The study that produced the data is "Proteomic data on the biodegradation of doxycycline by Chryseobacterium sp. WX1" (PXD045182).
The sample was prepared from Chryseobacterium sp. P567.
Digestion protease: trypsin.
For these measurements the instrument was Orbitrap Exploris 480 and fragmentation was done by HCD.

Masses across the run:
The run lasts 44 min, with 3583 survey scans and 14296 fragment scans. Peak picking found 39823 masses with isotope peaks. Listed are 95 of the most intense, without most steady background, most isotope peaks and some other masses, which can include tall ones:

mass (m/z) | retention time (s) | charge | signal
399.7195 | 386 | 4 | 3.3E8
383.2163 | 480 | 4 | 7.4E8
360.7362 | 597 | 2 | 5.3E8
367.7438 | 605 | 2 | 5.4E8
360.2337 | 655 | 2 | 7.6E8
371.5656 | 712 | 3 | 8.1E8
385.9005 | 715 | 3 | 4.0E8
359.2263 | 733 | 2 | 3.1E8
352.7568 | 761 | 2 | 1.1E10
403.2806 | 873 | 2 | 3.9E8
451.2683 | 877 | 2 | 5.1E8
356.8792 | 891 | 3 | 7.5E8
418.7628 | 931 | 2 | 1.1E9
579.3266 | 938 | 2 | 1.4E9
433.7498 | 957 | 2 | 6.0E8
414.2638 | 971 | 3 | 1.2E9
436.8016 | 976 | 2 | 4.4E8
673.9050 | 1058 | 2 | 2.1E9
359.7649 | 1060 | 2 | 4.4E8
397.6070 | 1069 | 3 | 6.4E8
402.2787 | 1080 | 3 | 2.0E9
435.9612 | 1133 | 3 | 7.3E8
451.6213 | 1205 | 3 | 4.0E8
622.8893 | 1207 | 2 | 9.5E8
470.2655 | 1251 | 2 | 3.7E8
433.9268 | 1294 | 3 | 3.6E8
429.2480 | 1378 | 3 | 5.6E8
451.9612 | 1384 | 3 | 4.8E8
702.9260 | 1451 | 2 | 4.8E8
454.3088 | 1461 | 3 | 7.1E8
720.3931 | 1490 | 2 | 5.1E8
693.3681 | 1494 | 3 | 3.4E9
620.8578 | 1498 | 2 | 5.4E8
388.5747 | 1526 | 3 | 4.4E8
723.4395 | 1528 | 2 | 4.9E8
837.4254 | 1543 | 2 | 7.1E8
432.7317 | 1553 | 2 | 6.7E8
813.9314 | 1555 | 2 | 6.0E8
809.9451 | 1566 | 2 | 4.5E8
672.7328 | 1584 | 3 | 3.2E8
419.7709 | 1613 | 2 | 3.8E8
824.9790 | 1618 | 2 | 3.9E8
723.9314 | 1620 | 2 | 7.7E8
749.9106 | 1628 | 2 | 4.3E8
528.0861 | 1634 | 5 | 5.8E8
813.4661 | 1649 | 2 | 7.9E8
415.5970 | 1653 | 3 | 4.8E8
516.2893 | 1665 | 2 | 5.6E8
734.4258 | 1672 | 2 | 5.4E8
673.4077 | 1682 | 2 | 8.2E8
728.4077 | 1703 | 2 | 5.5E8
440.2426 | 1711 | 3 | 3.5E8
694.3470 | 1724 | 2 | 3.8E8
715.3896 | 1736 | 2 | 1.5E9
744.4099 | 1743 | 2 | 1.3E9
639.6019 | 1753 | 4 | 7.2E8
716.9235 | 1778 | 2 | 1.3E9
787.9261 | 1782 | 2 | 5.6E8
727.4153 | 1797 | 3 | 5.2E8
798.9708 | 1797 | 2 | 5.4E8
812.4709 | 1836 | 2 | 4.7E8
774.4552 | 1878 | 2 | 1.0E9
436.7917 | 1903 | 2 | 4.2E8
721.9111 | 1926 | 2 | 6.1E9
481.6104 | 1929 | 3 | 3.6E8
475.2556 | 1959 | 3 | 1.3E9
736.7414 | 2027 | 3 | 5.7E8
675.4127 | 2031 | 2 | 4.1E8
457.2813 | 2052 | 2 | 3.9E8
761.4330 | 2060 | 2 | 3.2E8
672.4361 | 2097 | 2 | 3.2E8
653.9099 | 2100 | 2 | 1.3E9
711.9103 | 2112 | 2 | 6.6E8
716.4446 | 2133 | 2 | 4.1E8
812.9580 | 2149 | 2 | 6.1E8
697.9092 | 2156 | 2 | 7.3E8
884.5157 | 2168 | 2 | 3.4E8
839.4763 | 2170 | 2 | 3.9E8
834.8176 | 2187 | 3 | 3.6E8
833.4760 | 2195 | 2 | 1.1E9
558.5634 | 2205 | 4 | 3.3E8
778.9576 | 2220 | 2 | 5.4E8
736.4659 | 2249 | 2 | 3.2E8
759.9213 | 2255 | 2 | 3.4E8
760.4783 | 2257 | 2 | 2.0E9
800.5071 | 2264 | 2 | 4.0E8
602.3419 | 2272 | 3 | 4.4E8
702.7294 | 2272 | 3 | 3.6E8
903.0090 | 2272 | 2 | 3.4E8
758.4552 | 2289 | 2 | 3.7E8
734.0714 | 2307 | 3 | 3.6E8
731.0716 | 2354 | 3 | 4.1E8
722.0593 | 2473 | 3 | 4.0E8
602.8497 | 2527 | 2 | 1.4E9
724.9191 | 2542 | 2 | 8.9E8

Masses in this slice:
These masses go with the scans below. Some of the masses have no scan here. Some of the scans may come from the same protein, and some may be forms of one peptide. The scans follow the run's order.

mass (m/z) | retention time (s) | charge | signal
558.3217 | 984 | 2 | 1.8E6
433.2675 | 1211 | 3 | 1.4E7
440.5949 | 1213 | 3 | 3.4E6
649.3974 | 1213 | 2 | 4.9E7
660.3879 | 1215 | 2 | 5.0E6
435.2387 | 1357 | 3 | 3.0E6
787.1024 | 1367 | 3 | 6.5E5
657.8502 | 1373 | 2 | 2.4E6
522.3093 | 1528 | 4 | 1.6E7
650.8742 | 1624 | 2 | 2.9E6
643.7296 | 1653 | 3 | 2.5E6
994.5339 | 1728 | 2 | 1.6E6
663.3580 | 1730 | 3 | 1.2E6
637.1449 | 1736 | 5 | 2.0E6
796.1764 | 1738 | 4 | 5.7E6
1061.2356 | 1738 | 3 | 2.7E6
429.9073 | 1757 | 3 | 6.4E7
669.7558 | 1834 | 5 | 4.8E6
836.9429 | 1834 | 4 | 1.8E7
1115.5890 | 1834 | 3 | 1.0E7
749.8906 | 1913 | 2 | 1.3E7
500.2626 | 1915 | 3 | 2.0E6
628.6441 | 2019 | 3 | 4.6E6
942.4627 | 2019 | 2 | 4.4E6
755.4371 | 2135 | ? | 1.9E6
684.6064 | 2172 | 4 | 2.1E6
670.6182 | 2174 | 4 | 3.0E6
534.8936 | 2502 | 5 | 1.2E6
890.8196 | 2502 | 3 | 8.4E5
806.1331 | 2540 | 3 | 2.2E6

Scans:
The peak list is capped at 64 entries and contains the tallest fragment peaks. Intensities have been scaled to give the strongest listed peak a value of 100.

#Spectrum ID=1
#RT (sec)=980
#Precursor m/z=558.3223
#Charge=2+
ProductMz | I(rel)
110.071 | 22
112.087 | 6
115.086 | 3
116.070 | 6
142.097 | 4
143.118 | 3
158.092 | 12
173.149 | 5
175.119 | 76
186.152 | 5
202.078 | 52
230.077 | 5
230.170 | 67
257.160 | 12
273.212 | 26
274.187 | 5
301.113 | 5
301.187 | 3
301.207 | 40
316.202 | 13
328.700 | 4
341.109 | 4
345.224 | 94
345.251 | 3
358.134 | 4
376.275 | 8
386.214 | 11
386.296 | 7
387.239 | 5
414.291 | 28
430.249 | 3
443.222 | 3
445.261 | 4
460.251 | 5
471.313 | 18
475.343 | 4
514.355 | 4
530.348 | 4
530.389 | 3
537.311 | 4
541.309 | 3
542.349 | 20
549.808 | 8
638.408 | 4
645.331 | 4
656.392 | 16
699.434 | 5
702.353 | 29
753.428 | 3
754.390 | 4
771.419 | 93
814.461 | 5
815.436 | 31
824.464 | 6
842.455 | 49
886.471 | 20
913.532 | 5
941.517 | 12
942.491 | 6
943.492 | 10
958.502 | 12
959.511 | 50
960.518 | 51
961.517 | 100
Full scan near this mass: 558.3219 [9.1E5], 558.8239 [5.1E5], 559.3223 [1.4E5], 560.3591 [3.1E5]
Labelled peaks:
112.087: Imm-R-NH3
158.092: y1-NH3
175.119: y1
230.077: internal-ND
230.170: intact tag
257.160: y2-NH3
273.212: a1
274.187: y2
301.113: internal-AND
301.207: b1
345.224: y3
358.134: internal-GAND
386.296: a2
414.291: b2
443.222: y4-NH3
460.251: y4
471.313: b3
514.355: a4
542.349: b4
549.808: prec-NH3++
645.331: y6
656.392: b5
702.353: y7
754.390: b6-NH3
771.419: b6
814.461: a7
815.436: y8
842.455: b7
913.532: a8
941.517: b8
Putative peptide: [TMT6plex]-AIGANDAVR, probability 99%
Protein: Electron transfer flavoprotein subunit beta (EU348_02610, A0A411DIA4, Chryseobacterium indologenes)

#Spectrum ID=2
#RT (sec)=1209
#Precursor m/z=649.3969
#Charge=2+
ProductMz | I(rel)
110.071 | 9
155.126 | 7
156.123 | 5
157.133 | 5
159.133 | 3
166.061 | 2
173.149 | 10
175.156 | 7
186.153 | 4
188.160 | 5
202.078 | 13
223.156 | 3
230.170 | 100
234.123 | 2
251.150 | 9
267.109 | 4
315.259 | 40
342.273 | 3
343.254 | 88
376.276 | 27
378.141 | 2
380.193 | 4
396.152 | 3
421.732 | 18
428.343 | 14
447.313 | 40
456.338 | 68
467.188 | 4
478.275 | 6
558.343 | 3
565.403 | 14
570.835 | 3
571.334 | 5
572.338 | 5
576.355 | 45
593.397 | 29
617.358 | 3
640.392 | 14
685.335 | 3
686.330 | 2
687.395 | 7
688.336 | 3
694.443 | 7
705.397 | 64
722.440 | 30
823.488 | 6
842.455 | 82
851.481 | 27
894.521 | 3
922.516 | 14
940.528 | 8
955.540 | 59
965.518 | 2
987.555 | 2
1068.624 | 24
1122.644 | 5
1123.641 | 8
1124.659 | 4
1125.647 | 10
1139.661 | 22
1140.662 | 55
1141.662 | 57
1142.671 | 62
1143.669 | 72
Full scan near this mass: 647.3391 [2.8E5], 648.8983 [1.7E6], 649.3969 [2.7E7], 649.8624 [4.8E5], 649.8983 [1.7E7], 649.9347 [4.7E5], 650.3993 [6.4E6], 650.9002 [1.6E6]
Labelled peaks:
110.071: Imm-H
223.156: internal-LH-CO
230.170: intact tag
251.150: internal-LH
267.109: internal-HE
315.259: a1
343.254: b1
376.276: y1
378.141: internal-HEE-H2O
380.193: internal-LHE
396.152: internal-HEE
421.732: y5++
428.343: a2
447.313: y2
456.338: b2
467.188: internal-HEEA
478.275: y6++
558.343: y3-H2O
565.403: a3
576.355: y3
593.397: b3
640.392: prec-H2O++
694.443: a4
705.397: y4
722.440: b4
823.488: a5
842.455: y5
851.481: b5
894.521: a6
922.516: b6
955.540: y6
Putative peptide: [TMT6plex]-LLHEEAK[TMT6plex], probability 99%
Protein: Electron transfer flavoprotein subunit beta (EU348_02610, A0A411DIA4, Chryseobacterium indologenes)

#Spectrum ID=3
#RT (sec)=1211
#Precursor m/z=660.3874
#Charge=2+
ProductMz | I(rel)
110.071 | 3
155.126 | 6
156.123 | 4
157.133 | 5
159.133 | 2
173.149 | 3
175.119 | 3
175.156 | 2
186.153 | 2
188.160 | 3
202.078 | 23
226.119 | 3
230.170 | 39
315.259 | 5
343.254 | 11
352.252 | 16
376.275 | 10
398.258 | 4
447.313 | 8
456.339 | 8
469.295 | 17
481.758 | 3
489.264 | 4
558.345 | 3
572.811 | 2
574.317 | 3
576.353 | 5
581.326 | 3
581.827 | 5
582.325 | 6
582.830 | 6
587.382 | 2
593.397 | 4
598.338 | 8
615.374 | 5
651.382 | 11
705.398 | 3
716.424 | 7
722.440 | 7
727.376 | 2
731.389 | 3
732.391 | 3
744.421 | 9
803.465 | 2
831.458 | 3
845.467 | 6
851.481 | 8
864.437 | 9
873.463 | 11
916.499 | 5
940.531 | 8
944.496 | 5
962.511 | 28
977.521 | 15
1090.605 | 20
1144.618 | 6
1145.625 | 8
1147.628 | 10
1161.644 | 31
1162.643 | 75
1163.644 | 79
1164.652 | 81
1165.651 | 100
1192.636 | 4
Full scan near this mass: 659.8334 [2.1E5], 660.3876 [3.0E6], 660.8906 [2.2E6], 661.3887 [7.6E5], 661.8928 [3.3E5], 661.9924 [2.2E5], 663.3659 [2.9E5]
Compared with scan 2, the neutral mass is about 21.98 Da heavier. Recurring here: scan 2's b1, b2, b3, b4, y1 and y2. Shifted by that mass: that scan's b5 to 873.463, b6 to 944.496, y3 to 598.338, y4 to 727.376, y5 to 864.437.
Labelled peaks:
110.071: Imm-H
230.170: intact tag
315.259: a1
343.254: b1
376.275: y1
447.313: y2
456.339: b2
489.264: y6++
593.397: b3
598.338: y3
651.382: prec-H2O++
722.440: b4
727.376: y4
845.467: a5
864.437: y5
873.463: b5
944.496: b6
977.521: y6
Putative peptide: [TMT6plex]-LLHEEAK[TMT6plex] with a sodium ion in place of a proton (+21.982 Da) (unlocalised), probability 90%
Protein: Electron transfer flavoprotein subunit beta (EU348_02610, A0A411DIA4, Chryseobacterium indologenes)

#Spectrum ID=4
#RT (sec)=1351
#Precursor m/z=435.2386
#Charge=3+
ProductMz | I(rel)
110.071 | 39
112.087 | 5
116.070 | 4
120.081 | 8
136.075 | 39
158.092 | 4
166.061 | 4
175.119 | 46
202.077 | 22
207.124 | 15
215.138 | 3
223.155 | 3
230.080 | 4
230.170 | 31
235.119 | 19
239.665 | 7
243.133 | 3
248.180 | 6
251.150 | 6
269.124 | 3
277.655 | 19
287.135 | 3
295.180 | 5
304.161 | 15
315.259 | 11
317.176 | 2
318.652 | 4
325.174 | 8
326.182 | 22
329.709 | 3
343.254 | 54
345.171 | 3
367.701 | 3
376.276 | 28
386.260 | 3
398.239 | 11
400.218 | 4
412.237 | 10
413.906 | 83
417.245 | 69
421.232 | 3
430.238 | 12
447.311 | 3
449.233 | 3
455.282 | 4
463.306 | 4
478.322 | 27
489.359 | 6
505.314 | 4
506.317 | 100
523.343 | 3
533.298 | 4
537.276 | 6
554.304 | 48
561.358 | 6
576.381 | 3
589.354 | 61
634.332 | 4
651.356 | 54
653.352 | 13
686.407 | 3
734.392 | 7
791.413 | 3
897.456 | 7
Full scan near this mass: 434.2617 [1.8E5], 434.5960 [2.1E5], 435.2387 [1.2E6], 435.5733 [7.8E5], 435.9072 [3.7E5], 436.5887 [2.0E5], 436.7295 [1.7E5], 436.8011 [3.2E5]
Labelled peaks:
110.071: Imm-H
112.087: Imm-R-NH3
136.075: Imm-Y
158.092: y1-NH3
175.119: y1
207.124: internal-PH-CO
215.138: internal-LE-CO
223.155: internal-HL-CO
230.170: intact tag
235.119: internal-PH
243.133: internal-LE
251.150: internal-HL
277.655: y4++
287.135: y2-NH3
304.161: y2
315.259: a1
317.176: y5-H2O++
326.182: y5++
343.254: b1
400.218: y3-NH3
413.906: prec-CH4SO+++
417.245: y3
478.322: a2
506.317: b2
537.276: y4-NH3
554.304: y4
589.354: b3-CH4SO
634.332: y5-NH3
651.356: y5
653.352: b3
686.407: b4-CH4SO
734.392: y6-CH4SO
897.456: y7-CH4SO
Putative peptide: [TMT6plex]-LYM[Oxidation]PHLER, probability 99%
Protein: CinA-like protein (EG352_21160, A0AAD0YZR1, Chryseobacterium indologenes)

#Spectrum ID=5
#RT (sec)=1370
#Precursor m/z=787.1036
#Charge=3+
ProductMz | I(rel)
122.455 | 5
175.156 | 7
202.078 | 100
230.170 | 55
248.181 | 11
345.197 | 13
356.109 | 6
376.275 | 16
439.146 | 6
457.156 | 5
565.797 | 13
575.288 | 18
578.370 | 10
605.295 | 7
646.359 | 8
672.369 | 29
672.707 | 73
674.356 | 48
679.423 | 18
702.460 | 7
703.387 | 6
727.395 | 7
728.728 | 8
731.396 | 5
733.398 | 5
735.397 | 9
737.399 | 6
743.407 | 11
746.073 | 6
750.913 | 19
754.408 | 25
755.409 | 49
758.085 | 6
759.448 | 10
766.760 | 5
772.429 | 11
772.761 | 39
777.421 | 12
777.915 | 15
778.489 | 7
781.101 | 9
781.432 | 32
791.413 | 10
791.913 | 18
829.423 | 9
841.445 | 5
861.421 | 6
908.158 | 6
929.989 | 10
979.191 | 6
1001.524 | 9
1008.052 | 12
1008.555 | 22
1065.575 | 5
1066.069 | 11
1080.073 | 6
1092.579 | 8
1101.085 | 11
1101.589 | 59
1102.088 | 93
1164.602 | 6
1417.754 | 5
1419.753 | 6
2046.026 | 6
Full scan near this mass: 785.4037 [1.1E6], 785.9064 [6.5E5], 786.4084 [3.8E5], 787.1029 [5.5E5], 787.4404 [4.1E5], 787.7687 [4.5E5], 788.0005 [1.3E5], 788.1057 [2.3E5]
Labelled peaks:
230.170: intact tag
345.197: b1
376.275: y1
565.797: y8++
578.370: y3
672.369: y14+++
679.423: y4
702.460: b2
778.489: y5
781.101: prec-H2O+++
781.432: prec-NH3+++
791.413: b10++
791.913: b10++ isotope
829.423: y13++
1008.052: y14++
1008.555: y14++ isotope
Putative peptide: [TMT6plex]-DK[TMT6plex]PLTSESNEVTTTK[TMT6plex] and a sodium ion in place of a proton (+21.982 Da), position not fixed by the fragments, probability 40%
Protein: YceI family protein (EU348_15375, A0A411DQ44, Chryseobacterium indologenes), if the peptide is right

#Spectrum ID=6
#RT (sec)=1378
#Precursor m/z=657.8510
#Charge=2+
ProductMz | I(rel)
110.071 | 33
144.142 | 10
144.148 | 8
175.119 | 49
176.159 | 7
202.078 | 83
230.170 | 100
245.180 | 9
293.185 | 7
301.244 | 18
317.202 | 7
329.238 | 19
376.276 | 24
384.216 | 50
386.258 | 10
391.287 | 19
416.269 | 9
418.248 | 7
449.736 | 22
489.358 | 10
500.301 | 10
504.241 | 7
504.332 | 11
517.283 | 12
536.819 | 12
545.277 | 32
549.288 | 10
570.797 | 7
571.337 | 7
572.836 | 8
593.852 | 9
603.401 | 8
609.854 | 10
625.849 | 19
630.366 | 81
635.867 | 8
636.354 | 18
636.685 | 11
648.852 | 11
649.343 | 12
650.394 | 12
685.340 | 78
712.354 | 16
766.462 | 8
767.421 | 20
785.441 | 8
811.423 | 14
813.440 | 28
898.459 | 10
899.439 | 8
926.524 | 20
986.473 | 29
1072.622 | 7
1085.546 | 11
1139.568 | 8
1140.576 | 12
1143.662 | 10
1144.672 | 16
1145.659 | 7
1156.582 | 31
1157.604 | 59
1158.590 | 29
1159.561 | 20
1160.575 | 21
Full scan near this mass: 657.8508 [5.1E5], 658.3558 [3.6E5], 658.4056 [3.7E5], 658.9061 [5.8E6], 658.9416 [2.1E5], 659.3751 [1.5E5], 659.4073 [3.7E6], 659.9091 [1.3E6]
Labelled peaks:
110.071: Imm-H
175.119: y1
230.170: intact tag
301.244: a1
329.238: b1
384.216: b5++
416.269: b2
449.736: b6++
570.797: b8++
630.366: b4
648.852: prec-H2O++
649.343: prec-NH3++
685.340: y5
767.421: b5
898.459: b6
899.439: y7
986.473: y8
1140.576: b8
Putative peptide: [TMT6plex]-VSVDHMIER, probability 90%
Protein: DoxX family protein (EU348_21515, A0A411DTH4, Chryseobacterium indologenes)

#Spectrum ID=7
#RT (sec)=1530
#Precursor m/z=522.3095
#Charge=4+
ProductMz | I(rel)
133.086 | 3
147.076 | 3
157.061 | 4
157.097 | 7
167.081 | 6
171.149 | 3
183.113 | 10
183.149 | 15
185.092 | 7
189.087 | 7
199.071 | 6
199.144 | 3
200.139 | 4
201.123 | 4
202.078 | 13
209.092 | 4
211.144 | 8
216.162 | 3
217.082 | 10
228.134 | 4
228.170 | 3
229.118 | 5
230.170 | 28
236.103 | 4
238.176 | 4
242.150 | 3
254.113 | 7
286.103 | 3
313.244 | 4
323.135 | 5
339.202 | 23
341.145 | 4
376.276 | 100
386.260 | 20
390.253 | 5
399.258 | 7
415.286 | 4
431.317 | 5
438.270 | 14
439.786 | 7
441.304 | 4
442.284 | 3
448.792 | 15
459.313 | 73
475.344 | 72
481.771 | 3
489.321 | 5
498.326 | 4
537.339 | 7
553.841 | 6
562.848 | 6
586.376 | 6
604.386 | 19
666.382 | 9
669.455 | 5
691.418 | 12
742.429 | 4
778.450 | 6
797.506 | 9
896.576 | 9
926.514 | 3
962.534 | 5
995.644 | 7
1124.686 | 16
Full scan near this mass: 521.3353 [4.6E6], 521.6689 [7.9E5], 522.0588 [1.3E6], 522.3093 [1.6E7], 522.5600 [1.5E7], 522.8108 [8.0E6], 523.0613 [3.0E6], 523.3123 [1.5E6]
Labelled peaks:
157.097: internal-PS-CO
167.081: internal-PS-H2O
171.149: internal-VV-CO
183.149: internal-PL-CO
185.092: internal-PS
189.087: internal-SE-CO
199.071: internal-SE-H2O
199.144: internal-VV
200.139: internal-QV-CO
201.123: internal-VE-CO
211.144: internal-PL
217.082: internal-SE
228.134: internal-QV
229.118: internal-VE
230.170: intact tag
238.176: y2++
242.150: internal-LQ
339.202: internal-PLQ
376.276: y1
390.253: b5-H2O++
399.258: b5++
431.317: a2
438.270: internal-PLQV
439.786: b6-H2O++
441.304: b2-H2O
442.284: b2-NH3
448.792: b6++
459.313: b2
475.344: y2
481.771: y7++
489.321: b7-H2O++
498.326: b7++
537.339: internal-PLQVV
553.841: b8-H2O++
562.848: b8++
586.376: y3-H2O
604.386: y3
666.382: internal-PLQVVE
669.455: b4
691.418: y4
778.450: y5
797.506: b5
896.576: b6
962.534: y7
995.644: b7
1124.686: b8
Putative peptide: TK[TMT6plex]PLQVVEPSSSEVK[TMT6plex], probability 99%
Protein: Electron transfer flavoprotein subunit beta (EU348_02610, A0A411DIA4, Chryseobacterium indologenes)

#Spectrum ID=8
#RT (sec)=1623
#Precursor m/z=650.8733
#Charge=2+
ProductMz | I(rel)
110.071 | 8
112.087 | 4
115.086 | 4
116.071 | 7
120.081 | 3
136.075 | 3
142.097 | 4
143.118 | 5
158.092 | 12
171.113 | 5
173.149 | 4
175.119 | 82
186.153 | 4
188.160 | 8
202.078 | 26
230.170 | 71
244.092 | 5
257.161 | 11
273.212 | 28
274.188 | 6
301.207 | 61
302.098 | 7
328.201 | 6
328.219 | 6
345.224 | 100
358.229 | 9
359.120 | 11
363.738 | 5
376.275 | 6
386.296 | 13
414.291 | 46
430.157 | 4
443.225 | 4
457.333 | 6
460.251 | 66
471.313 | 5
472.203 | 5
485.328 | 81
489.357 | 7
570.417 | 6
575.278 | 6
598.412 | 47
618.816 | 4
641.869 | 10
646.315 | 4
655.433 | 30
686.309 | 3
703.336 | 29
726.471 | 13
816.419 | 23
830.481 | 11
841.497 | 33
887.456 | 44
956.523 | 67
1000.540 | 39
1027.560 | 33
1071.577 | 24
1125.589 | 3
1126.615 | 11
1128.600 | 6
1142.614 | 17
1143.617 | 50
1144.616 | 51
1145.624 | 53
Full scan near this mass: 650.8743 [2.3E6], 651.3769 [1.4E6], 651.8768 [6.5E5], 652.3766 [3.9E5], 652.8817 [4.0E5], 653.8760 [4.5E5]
Against scan 1, the neutral mass is about 185.10 Da heavier. Recurring here: scan 1's b1, b2, y1, y2, y3 and y4. Shifted by that mass: scan 1's b5 to 841.497 (b7 here), b6 to 956.523 (b8 here), b7 to 1027.560 (b9 here), y7 to 887.456 (y9 here), y8 to 1000.540 (y10 here).
Labelled peaks:
112.087: Imm-R-NH3
143.118: internal-IG-CO
158.092: y1-NH3
171.113: internal-IG
175.119: y1
230.170: intact tag
244.092: internal-GAN[Deamidated]
257.161: y2-NH3
273.212: a1
274.188: y2
301.207: b1
302.098: internal-AN[Deamidated]D
328.201: y3-NH3
345.224: y3
359.120: internal-GAN[Deamidated]D
386.296: a2
414.291: b2
443.225: y4-NH3
457.333: a3
460.251: y4
485.328: b3
570.417: a4
575.278: y5
598.412: b4
641.869: prec-H2O++
646.315: y6
655.433: b5
686.309: y7-NH3
703.336: y7
726.471: b6
816.419: y8
841.497: b7
887.456: y9
956.523: b8
1000.540: y10
1027.560: b9
Putative peptide: [TMT6plex]-ALAIGAN[Deamidated]DAVR, probability 99%
Protein: Electron transfer flavoprotein subunit beta (EU348_02610, A0A411DIA4, Chryseobacterium indologenes)

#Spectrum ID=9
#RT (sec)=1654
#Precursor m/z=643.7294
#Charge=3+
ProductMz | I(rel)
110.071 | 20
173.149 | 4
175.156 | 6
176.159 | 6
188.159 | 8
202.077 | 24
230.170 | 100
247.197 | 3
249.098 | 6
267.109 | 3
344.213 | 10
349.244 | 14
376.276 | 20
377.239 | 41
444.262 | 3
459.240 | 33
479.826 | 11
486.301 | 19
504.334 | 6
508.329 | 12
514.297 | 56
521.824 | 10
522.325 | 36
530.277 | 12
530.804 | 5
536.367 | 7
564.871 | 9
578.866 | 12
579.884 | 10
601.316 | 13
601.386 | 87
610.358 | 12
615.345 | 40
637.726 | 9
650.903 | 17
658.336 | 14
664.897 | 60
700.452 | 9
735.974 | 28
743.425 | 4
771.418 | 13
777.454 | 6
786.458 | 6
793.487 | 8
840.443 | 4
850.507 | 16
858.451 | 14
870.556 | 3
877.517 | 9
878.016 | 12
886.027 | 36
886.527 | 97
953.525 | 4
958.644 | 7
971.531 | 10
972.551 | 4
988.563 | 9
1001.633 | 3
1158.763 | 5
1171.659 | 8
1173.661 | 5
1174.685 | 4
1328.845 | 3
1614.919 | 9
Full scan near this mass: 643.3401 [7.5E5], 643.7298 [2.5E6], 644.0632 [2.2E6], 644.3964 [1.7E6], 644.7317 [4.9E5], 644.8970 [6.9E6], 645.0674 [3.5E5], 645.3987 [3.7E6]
Labelled peaks:
230.170: intact tag
344.213: b1
376.276: y1
459.240: b2
479.826: y4++
504.334: y2
530.277: b3
536.367: y5++
579.884: y6++
601.316: b4
601.386: y3
637.726: prec-H2O+++
658.336: b5
664.897: b9++
700.452: y9++
735.974: y10++
743.425: a6
771.418: b6
777.454: b11++
793.487: y11++
840.443: b7-H2O
858.451: b7
953.525: b8-H2O
958.644: y4
971.531: b8
1158.763: y6
Putative peptide: [TMT6plex]-NDAAGLSLK[TMT6plex]PQK[TMT6plex], probability 99%
Protein: histidine kinase (EU348_19905, A0A411DSI3, Chryseobacterium indologenes)

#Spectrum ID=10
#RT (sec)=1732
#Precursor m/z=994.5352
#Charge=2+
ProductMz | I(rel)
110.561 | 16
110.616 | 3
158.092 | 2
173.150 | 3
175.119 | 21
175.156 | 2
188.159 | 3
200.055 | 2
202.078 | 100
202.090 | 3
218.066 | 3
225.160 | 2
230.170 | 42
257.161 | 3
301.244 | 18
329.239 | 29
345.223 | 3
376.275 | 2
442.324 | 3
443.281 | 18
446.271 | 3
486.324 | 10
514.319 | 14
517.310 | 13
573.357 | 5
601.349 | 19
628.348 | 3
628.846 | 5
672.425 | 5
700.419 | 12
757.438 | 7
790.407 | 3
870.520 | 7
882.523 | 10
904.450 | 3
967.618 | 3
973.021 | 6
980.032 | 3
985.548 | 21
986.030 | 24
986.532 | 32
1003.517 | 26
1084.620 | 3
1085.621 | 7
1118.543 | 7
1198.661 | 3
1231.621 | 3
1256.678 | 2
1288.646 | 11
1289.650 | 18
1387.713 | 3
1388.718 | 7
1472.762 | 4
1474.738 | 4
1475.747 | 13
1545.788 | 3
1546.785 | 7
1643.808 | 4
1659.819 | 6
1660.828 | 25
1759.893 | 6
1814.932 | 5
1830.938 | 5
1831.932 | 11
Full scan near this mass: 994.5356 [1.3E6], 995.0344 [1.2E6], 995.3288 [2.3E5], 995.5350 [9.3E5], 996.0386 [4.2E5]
Labelled peaks:
158.092: y1-NH3
175.119: y1
230.170: intact tag
257.161: y2-NH3
301.244: a1
329.239: b1
345.223: y3
443.281: b2
446.271: y4
486.324: a3
514.319: b3
517.310: y5
573.357: a4
601.349: b4
628.348: y6-H2O
672.425: a5
700.419: b5
757.438: b6
790.407: y8
870.520: b7
904.450: y9
985.548: b8
986.030: prec-NH3++
986.532: prec-NH3++ isotope
1003.517: y10
1084.620: b9
1118.543: y11
1198.661: b10
1231.621: y12
1288.646: y13
1387.713: y14
1474.738: y15
1545.788: y16
1659.819: y17
Putative peptide: [TMT6plex]-VNASVGLDVNGSEATAVR, probability 99%
Protein: Electron transfer flavoprotein subunit beta (EU348_02610, A0A411DIA4, Chryseobacterium indologenes)

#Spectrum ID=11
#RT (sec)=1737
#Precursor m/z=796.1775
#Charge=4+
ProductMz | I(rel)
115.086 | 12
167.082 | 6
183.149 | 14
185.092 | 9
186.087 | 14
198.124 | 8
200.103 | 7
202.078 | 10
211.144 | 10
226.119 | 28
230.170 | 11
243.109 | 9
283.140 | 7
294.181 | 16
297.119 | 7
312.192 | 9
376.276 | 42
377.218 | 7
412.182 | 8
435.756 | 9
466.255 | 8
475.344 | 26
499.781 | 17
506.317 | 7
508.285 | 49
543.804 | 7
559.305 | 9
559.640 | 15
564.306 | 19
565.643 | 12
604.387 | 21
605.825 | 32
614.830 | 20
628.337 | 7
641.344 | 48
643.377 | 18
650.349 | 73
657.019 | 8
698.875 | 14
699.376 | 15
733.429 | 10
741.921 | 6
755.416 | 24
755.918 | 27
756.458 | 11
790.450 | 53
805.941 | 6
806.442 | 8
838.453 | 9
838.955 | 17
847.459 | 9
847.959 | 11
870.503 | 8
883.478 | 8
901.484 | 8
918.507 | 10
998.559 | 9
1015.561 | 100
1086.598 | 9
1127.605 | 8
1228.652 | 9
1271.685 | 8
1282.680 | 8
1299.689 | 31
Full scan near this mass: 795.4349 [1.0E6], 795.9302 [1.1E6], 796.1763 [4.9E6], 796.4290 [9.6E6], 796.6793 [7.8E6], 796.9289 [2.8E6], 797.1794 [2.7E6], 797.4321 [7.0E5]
Labelled peaks:
167.082: internal-SP-H2O
183.149: internal-PI-CO
185.092: internal-SP
186.087: internal-QG
198.124: internal-PQ-CO
200.103: internal-AQ
211.144: internal-PI
226.119: internal-PQ
230.170: intact tag
243.109: internal-NQ
283.140: internal-PQG
294.181: y3-NH3++
312.192: internal-PIT
376.276: y1
412.182: internal-PQGE
435.756: b5++
475.344: y2
499.781: b6++
506.317: b2
508.285: y7++
543.804: y8++
564.306: b7++
604.387: y3
643.377: b3
733.429: y4
756.458: b4
790.450: y5
847.459: b13-H2O++
847.959: b13-H2O++ isotope
870.503: b5
901.484: y6-NH3
918.507: y6
998.559: b6
1015.561: y7
1086.598: y8
1127.605: b7
1271.685: y11
Putative peptide: [TMT6plex]-IYHINQESSPITVAQGGAAPQGEEVK[TMT6plex], probability 99%
Protein: Cytochrome C (EG352_11855, A0AAD0YVY3, Chryseobacterium indologenes)

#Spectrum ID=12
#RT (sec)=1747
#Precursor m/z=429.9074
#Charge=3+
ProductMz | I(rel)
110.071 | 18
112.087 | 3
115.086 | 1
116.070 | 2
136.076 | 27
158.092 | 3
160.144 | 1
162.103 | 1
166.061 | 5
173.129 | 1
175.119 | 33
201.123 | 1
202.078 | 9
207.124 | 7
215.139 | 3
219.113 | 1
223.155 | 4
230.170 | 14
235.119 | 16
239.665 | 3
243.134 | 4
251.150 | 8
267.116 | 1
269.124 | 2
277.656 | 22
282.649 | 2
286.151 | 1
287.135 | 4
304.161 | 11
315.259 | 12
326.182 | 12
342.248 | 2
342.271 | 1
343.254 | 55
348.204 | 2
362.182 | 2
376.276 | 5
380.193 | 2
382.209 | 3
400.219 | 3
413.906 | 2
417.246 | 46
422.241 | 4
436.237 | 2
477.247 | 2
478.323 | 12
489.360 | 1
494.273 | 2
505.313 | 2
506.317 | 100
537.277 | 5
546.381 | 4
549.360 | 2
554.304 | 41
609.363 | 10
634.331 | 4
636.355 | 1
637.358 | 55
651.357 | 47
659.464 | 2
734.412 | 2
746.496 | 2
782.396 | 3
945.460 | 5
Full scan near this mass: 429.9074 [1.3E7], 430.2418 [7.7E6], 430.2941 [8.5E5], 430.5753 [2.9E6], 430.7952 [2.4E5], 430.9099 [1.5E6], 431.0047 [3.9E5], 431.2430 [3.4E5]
Compared with scan 4, this peptide measures about 15.99 Da lighter. Recurring here: that scan's b2, y1, y2, y3, y4, y4++, y5 and y5++. Shifted by that mass: scan 4's b3 to 637.358.
Labelled peaks:
110.071: Imm-H
112.087: Imm-R-NH3
136.076: Imm-Y
158.092: y1-NH3
175.119: y1
207.124: internal-PH-CO
215.139: internal-LE-CO
223.155: internal-HL-CO
230.170: intact tag
235.119: internal-PH
243.134: internal-LE
251.150: internal-HL
277.656: y4++
286.151: y2-H2O
287.135: y2-NH3
304.161: y2
315.259: a1
326.182: y5++
343.254: b1
348.204: internal-PHL
362.182: internal-HLE-H2O
380.193: internal-HLE
400.219: y3-NH3
417.246: y3
436.237: b5++
477.247: internal-PHLE
478.323: a2
506.317: b2
537.277: y4-NH3
554.304: y4
609.363: a3
634.331: y5-NH3
637.358: b3
651.357: y5
734.412: b4
782.396: y6
945.460: y7
Putative peptide: [TMT6plex]-LYMPHLER, probability 99%
Protein: CinA-like protein (EG352_21160, A0AAD0YZR1, Chryseobacterium indologenes)

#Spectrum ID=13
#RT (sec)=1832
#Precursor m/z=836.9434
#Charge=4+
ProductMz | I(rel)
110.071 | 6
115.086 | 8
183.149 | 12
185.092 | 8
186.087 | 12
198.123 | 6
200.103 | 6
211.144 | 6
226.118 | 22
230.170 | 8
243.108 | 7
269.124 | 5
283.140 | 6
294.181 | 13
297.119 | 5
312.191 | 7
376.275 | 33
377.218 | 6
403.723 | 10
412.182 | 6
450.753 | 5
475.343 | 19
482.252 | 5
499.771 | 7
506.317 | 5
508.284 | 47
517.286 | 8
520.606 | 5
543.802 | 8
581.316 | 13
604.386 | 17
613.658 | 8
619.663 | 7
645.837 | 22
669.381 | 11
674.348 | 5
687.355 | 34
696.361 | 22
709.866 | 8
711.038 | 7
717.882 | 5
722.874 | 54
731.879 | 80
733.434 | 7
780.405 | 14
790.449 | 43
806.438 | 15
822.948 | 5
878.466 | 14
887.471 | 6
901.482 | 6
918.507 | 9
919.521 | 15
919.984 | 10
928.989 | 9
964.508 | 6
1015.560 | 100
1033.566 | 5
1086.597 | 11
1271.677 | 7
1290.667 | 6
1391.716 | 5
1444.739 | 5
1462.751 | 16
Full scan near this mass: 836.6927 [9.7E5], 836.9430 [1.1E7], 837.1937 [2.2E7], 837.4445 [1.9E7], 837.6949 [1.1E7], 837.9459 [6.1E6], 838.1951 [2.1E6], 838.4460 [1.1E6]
Compared with scan 11, the neutral mass is about 163.06 Da heavier. Shared peaks include that scan's y4, y5, y6, y7, y7++, y8, y8++ and y11. Shifted by that mass, divided by the ion's charge: scan 11's b2 to 669.381 (b3 here), b3 to 806.438 (b4 here), b4 to 919.521 (b5 here), b5 to 1033.566 (b6 here), b5++ to 517.286 (b6++ here).
Labelled peaks:
110.071: Imm-H
183.149: internal-PI-CO
185.092: internal-SP
186.087: internal-QG
198.123: internal-PQ-CO
200.103: internal-AQ
211.144: internal-PI
226.118: internal-PQ
230.170: intact tag
243.108: internal-NQ
283.140: internal-PQG
294.181: y3-NH3++
312.191: internal-PIT
376.275: y1
403.723: b4++
412.182: internal-PQGE
450.753: y6-H2O++
475.343: y2
499.771: y7-NH3++
506.317: b2
508.284: y7++
517.286: b6++
543.802: y8++
581.316: b7++
604.386: y3
645.837: b8++
669.381: b3
733.434: y4
790.449: y5
806.438: b4
901.482: y6-NH3
918.507: y6
919.521: b5
928.989: b14-H2O++
964.508: b15-H2O++
1015.560: y7
1033.566: b6
1086.597: y8
1271.677: y11
1290.667: b8
Putative peptide: [TMT6plex]-YIYHINQESSPITVAQGGAAPQGEEVK[TMT6plex], probability 99%
Protein: Cytochrome C (EG352_11855, A0AAD0YVY3, Chryseobacterium indologenes)

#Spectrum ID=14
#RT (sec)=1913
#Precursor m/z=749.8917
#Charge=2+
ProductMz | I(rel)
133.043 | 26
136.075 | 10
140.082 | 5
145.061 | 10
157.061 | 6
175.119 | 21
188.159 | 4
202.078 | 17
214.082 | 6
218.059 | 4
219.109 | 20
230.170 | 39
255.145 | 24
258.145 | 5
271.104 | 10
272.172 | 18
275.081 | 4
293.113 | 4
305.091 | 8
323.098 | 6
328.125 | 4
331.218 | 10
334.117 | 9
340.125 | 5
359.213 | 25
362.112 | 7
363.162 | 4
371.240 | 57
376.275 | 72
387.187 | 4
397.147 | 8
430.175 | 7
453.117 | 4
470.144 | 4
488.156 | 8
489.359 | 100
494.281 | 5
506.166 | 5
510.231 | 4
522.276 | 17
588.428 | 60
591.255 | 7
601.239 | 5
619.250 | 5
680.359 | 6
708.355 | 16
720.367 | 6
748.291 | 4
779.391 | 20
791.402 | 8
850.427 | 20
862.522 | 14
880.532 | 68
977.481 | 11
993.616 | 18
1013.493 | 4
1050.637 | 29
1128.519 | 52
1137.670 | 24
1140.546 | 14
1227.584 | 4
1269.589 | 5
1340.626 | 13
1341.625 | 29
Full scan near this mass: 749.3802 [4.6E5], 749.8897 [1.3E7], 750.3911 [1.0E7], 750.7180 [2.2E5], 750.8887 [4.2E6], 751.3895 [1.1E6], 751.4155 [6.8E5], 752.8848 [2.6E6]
Labelled peaks:
133.043: Imm-C(cam)
136.075: Imm-Y
145.061: b2
218.059: internal-GC[Carbamidomethyl]
230.170: intact tag
258.145: internal-SGL
275.081: internal-GGC[Carbamidomethyl]
293.113: internal-EY
305.091: internal-GC[Carbamidomethyl]S
334.117: a4
362.112: b4
376.275: y1
387.187: internal-SGLE
488.156: b6-H2O
489.359: y2
506.166: b6
588.428: y3
591.255: a7
601.239: b7-H2O
619.250: b7
748.291: b8
862.522: y5-H2O
880.532: y5
993.616: y6
1050.637: y7
1137.670: y8
Putative peptide: SGGC[Carbamidomethyl]SGLEYVLK[TMT6plex], probability 99%
Protein: Iron-sulfur cluster assembly accessory protein (EG352_15670, A0A1Z3W6M3, Chryseobacterium indologenes)

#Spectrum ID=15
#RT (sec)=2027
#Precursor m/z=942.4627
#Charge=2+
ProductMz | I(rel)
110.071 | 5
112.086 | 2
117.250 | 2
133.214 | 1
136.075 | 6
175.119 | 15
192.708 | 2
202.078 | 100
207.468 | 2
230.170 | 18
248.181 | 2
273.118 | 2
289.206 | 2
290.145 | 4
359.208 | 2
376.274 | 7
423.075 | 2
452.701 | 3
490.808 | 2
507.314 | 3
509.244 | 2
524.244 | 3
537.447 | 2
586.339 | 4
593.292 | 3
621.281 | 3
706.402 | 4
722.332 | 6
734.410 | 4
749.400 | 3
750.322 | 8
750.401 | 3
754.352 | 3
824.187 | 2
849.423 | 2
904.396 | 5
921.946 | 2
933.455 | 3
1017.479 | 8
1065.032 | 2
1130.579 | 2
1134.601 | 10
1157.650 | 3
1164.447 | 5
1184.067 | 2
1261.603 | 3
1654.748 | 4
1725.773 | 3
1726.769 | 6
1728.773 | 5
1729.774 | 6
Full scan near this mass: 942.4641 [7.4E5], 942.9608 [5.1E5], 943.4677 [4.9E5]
Labelled peaks:
112.086: Imm-R-NH3
136.075: Imm-Y
175.119: y1
230.170: intact tag
273.118: y2-NH3
289.206: a1
290.145: y2
524.244: y4
593.292: a4
621.281: b4
722.332: a5
750.322: b5
754.352: y6
849.423: y7-H2O
904.396: b7
933.455: prec-H2O++
1017.479: b8
1130.579: b9
1134.601: y10
1261.603: b10
Putative peptide: [TMT6plex]-SGSC[Carbamidomethyl]EPGIIMVAYDR, probability 99%
Protein: Cell surface protein (EU348_12565, A0A411DNN1, Chryseobacterium indologenes)

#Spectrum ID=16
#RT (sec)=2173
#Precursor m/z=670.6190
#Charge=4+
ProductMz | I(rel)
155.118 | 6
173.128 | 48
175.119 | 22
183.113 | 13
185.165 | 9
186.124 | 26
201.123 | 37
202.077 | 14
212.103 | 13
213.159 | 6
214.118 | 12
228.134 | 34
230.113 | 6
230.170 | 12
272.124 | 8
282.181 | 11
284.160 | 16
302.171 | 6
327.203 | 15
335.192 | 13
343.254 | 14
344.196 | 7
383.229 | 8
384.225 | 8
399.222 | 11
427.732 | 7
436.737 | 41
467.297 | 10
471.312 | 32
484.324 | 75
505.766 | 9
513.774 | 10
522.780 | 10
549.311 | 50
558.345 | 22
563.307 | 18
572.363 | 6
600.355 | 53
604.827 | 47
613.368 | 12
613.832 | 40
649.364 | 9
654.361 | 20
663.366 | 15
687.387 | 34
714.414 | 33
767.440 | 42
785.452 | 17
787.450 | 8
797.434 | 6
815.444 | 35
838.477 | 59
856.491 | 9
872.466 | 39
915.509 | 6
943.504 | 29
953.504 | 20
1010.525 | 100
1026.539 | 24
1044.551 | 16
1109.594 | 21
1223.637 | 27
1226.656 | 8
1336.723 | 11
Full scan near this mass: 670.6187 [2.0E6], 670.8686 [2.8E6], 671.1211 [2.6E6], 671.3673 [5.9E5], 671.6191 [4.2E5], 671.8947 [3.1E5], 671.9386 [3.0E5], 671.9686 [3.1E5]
Labelled peaks: no assignments
Putative peptide: no reliable match

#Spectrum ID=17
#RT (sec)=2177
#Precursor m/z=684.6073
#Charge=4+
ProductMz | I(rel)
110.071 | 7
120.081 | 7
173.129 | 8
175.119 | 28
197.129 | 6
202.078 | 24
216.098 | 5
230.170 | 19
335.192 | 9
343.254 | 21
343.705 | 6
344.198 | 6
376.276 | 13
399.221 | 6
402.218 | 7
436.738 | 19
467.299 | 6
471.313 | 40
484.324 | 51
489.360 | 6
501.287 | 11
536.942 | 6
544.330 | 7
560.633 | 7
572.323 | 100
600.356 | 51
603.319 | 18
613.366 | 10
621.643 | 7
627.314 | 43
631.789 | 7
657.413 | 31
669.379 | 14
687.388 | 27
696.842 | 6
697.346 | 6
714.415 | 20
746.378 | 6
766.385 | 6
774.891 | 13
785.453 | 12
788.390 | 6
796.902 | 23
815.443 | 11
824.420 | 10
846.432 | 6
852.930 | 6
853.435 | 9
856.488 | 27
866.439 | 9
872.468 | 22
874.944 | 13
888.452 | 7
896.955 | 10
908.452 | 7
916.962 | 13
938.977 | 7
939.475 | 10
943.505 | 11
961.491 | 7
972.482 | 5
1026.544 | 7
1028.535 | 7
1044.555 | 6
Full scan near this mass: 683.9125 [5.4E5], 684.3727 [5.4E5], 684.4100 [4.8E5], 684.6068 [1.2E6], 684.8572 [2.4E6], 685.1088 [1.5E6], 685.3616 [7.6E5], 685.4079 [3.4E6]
Labelled peaks:
175.119: y1
197.129: internal-PV
216.098: internal-SQ
230.170: intact tag
343.254: b1
467.299: y4-NH3
471.313: b2
484.324: y4
600.356: b3
613.366: y5
631.789: y12-NH3++
669.379: b4-H2O
687.388: b4
696.842: y13++
697.346: y13++ isotope
714.415: y6
746.378: y14++
785.453: y7
788.390: y15-NH3++
796.902: y15++
815.443: b5
846.432: y16++
856.488: y8
872.468: b6
888.452: y17-NH3++
896.955: y17++
943.505: b7
1026.544: b8-H2O
1044.555: b8
Putative peptide: [TMT6plex]-LQESQGATVTVINVGDAATEPVIR and a calcium ion in place of two protons (+37.947 Da), position not fixed by the fragments, probability 90%
Protein: Electron transfer flavoprotein subunit beta (EU348_02610, A0A411DIA4, Chryseobacterium indologenes)

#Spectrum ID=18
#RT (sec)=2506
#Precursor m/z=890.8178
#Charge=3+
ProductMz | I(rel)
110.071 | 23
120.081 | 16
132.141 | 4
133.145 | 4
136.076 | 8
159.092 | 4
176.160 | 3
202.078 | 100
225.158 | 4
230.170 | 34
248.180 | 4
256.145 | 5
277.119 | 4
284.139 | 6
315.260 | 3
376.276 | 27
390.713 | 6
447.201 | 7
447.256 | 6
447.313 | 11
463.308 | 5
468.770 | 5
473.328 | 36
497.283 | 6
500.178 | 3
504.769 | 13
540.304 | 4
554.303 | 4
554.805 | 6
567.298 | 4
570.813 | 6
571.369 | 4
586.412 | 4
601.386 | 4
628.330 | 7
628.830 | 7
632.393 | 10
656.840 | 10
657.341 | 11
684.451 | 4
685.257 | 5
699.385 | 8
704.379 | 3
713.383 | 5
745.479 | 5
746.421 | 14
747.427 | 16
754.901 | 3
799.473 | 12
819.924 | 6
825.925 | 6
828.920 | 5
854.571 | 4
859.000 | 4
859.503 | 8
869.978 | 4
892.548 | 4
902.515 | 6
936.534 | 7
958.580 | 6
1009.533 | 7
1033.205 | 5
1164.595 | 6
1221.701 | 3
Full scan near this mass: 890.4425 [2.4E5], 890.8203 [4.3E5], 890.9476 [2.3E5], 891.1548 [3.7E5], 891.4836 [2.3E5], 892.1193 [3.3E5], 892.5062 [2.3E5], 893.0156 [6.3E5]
Labelled peaks:
110.071: Imm-H
120.081: Imm-F
230.170: intact tag
376.276: y1
468.770: b6++
473.328: y2
497.283: b7++
570.813: b8++
571.369: b3
586.412: y3
628.330: b9++
628.830: b9++ isotope
656.840: b10++
657.341: b10++ isotope
684.451: b4
704.379: b11-H2O++
713.383: b11++
754.901: b12-H2O++
799.473: b5
902.515: y6
936.534: b6
Putative peptide: [TMT6plex]-DILIDHGFDGITELDNSLPK[TMT6plex], probability 99%
Protein: Cytochrome C (EG352_11855, A0AAD0YVY3, Chryseobacterium indologenes)

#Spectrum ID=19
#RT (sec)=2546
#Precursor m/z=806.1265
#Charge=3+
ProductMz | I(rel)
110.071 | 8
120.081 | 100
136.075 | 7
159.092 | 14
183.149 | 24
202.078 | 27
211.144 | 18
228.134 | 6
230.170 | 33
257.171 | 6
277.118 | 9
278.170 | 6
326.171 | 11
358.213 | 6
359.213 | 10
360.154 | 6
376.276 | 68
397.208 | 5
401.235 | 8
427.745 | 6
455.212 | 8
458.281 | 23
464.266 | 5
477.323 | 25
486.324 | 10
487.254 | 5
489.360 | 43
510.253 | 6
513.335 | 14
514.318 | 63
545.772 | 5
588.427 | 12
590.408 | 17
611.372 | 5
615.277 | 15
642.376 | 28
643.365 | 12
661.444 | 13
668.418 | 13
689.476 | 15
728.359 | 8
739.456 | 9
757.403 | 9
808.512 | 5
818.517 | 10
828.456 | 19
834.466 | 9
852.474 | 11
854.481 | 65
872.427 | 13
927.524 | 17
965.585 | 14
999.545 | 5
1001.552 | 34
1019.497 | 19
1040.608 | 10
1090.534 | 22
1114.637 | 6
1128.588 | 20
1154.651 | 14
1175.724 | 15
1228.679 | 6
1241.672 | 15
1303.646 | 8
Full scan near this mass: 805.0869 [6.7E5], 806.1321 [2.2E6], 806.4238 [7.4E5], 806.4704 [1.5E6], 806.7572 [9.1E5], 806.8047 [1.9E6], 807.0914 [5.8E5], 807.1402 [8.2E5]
Labelled peaks:
120.081: Imm-F
159.092: Imm-W
230.170: intact tag
326.171: internal-PLD
376.276: y1
401.235: b2
455.212: internal-PLDE
477.323: y2
486.324: a3
514.318: b3
590.408: y3
642.376: b4
661.444: y4
808.512: y5
828.456: b5
927.524: b6
1040.608: b7
1154.651: b8
Putative peptide: [TMT6plex]-NGIQWVINPLDEFALTK[TMT6plex], probability 99%
Protein: Electron transfer flavoprotein subunit beta (EU348_02610, A0A411DIA4, Chryseobacterium indologenes)

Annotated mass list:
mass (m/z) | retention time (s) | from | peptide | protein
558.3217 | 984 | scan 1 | [TMT6plex]-AIGANDAVR | Electron transfer flavoprotein subunit beta (A0A411DIA4)
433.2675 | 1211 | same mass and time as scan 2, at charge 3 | [TMT6plex]-LLHEEAK[TMT6plex] | Electron transfer flavoprotein subunit beta (A0A411DIA4)
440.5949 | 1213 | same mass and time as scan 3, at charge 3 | [TMT6plex]-LLHEEAK[TMT6plex] plus a sodium ion in place of a proton (+21.982 Da), site not determined | Electron transfer flavoprotein subunit beta (A0A411DIA4)
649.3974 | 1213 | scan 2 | [TMT6plex]-LLHEEAK[TMT6plex] | Electron transfer flavoprotein subunit beta (A0A411DIA4)
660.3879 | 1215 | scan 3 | [TMT6plex]-LLHEEAK[TMT6plex] and a sodium ion in place of a proton (+21.982 Da), position not fixed by the fragments | Electron transfer flavoprotein subunit beta (A0A411DIA4)
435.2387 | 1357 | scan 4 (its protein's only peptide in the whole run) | [TMT6plex]-LYM[Oxidation]PHLER | CinA-like protein (A0AAD0YZR1) (rests on one peptide)
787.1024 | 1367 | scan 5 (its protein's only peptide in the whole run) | [TMT6plex]-DK[TMT6plex]PLTSESNEVTTTK[TMT6plex] with a sodium ion in place of a proton (+21.982 Da); the site is not settled (only a guess) | YceI family protein (A0A411DQ44), if the peptide is right (rests on one peptide)
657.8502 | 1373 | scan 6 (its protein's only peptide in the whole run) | [TMT6plex]-VSVDHMIER | DoxX family protein (A0A411DTH4) (rests on one peptide)
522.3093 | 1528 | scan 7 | TK[TMT6plex]PLQVVEPSSSEVK[TMT6plex] | Electron transfer flavoprotein subunit beta (A0A411DIA4)
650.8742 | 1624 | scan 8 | [TMT6plex]-ALAIGAN[Deamidated]DAVR | Electron transfer flavoprotein subunit beta (A0A411DIA4)
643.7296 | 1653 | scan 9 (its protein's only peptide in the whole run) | [TMT6plex]-NDAAGLSLK[TMT6plex]PQK[TMT6plex] | histidine kinase (A0A411DSI3) (rests on one peptide)
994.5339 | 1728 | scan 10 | [TMT6plex]-VNASVGLDVNGSEATAVR | Electron transfer flavoprotein subunit beta (A0A411DIA4)
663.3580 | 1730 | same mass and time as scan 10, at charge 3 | [TMT6plex]-VNASVGLDVNGSEATAVR | Electron transfer flavoprotein subunit beta (A0A411DIA4)
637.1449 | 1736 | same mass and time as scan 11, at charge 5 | [TMT6plex]-IYHINQESSPITVAQGGAAPQGEEVK[TMT6plex] | Cytochrome C (A0AAD0YVY3)
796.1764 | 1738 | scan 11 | [TMT6plex]-IYHINQESSPITVAQGGAAPQGEEVK[TMT6plex] | Cytochrome C (A0AAD0YVY3)
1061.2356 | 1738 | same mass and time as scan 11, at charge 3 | [TMT6plex]-IYHINQESSPITVAQGGAAPQGEEVK[TMT6plex] | Cytochrome C (A0AAD0YVY3)
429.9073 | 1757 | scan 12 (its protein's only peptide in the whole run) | [TMT6plex]-LYMPHLER | CinA-like protein (A0AAD0YZR1) (rests on one peptide)
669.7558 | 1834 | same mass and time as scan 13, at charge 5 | [TMT6plex]-YIYHINQESSPITVAQGGAAPQGEEVK[TMT6plex] | Cytochrome C (A0AAD0YVY3)
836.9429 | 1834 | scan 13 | [TMT6plex]-YIYHINQESSPITVAQGGAAPQGEEVK[TMT6plex] | Cytochrome C (A0AAD0YVY3)
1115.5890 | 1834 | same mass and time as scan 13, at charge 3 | [TMT6plex]-YIYHINQESSPITVAQGGAAPQGEEVK[TMT6plex] | Cytochrome C (A0AAD0YVY3)
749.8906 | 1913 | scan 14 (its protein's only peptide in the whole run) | SGGC[Carbamidomethyl]SGLEYVLK[TMT6plex] | Iron-sulfur cluster assembly accessory protein (A0A1Z3W6M3) (rests on one peptide)
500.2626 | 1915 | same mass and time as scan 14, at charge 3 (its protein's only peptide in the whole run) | SGGC[Carbamidomethyl]SGLEYVLK[TMT6plex] | Iron-sulfur cluster assembly accessory protein (A0A1Z3W6M3) (rests on one peptide)
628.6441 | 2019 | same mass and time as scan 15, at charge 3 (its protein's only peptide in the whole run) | [TMT6plex]-SGSC[Carbamidomethyl]EPGIIMVAYDR | Cell surface protein (A0A411DNN1) (rests on one peptide)
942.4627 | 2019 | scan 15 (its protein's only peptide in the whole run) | [TMT6plex]-SGSC[Carbamidomethyl]EPGIIMVAYDR | Cell surface protein (A0A411DNN1) (rests on one peptide)
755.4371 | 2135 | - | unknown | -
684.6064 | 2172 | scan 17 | [TMT6plex]-LQESQGATVTVINVGDAATEPVIR, carrying a calcium ion in place of two protons (+37.947 Da) at an undetermined site | Electron transfer flavoprotein subunit beta (A0A411DIA4)
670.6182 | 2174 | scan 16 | unknown | -
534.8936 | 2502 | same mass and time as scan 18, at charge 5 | [TMT6plex]-DILIDHGFDGITELDNSLPK[TMT6plex] | Cytochrome C (A0AAD0YVY3)
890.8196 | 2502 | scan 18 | [TMT6plex]-DILIDHGFDGITELDNSLPK[TMT6plex] | Cytochrome C (A0AAD0YVY3)
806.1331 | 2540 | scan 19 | [TMT6plex]-NGIQWVINPLDEFALTK[TMT6plex] | Electron transfer flavoprotein subunit beta (A0A411DIA4)

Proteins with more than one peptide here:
- Scans 1, 2, 3, 7, 8, 10, 17 and 19: 7 peptides of Electron transfer flavoprotein subunit beta (EU348_02610, A0A411DIA4, Chryseobacterium indologenes). These scans cover residues 29-45, 49-72, 74-84, 138-155, 197-211 and 240-246 of its 248 residues.
- Scans 11, 13 and 18: 3 peptides of Cytochrome C (EG352_11855, A0AAD0YVY3, Chryseobacterium indologenes). These scans cover residues 101-120 and 263-289 of its 295 residues.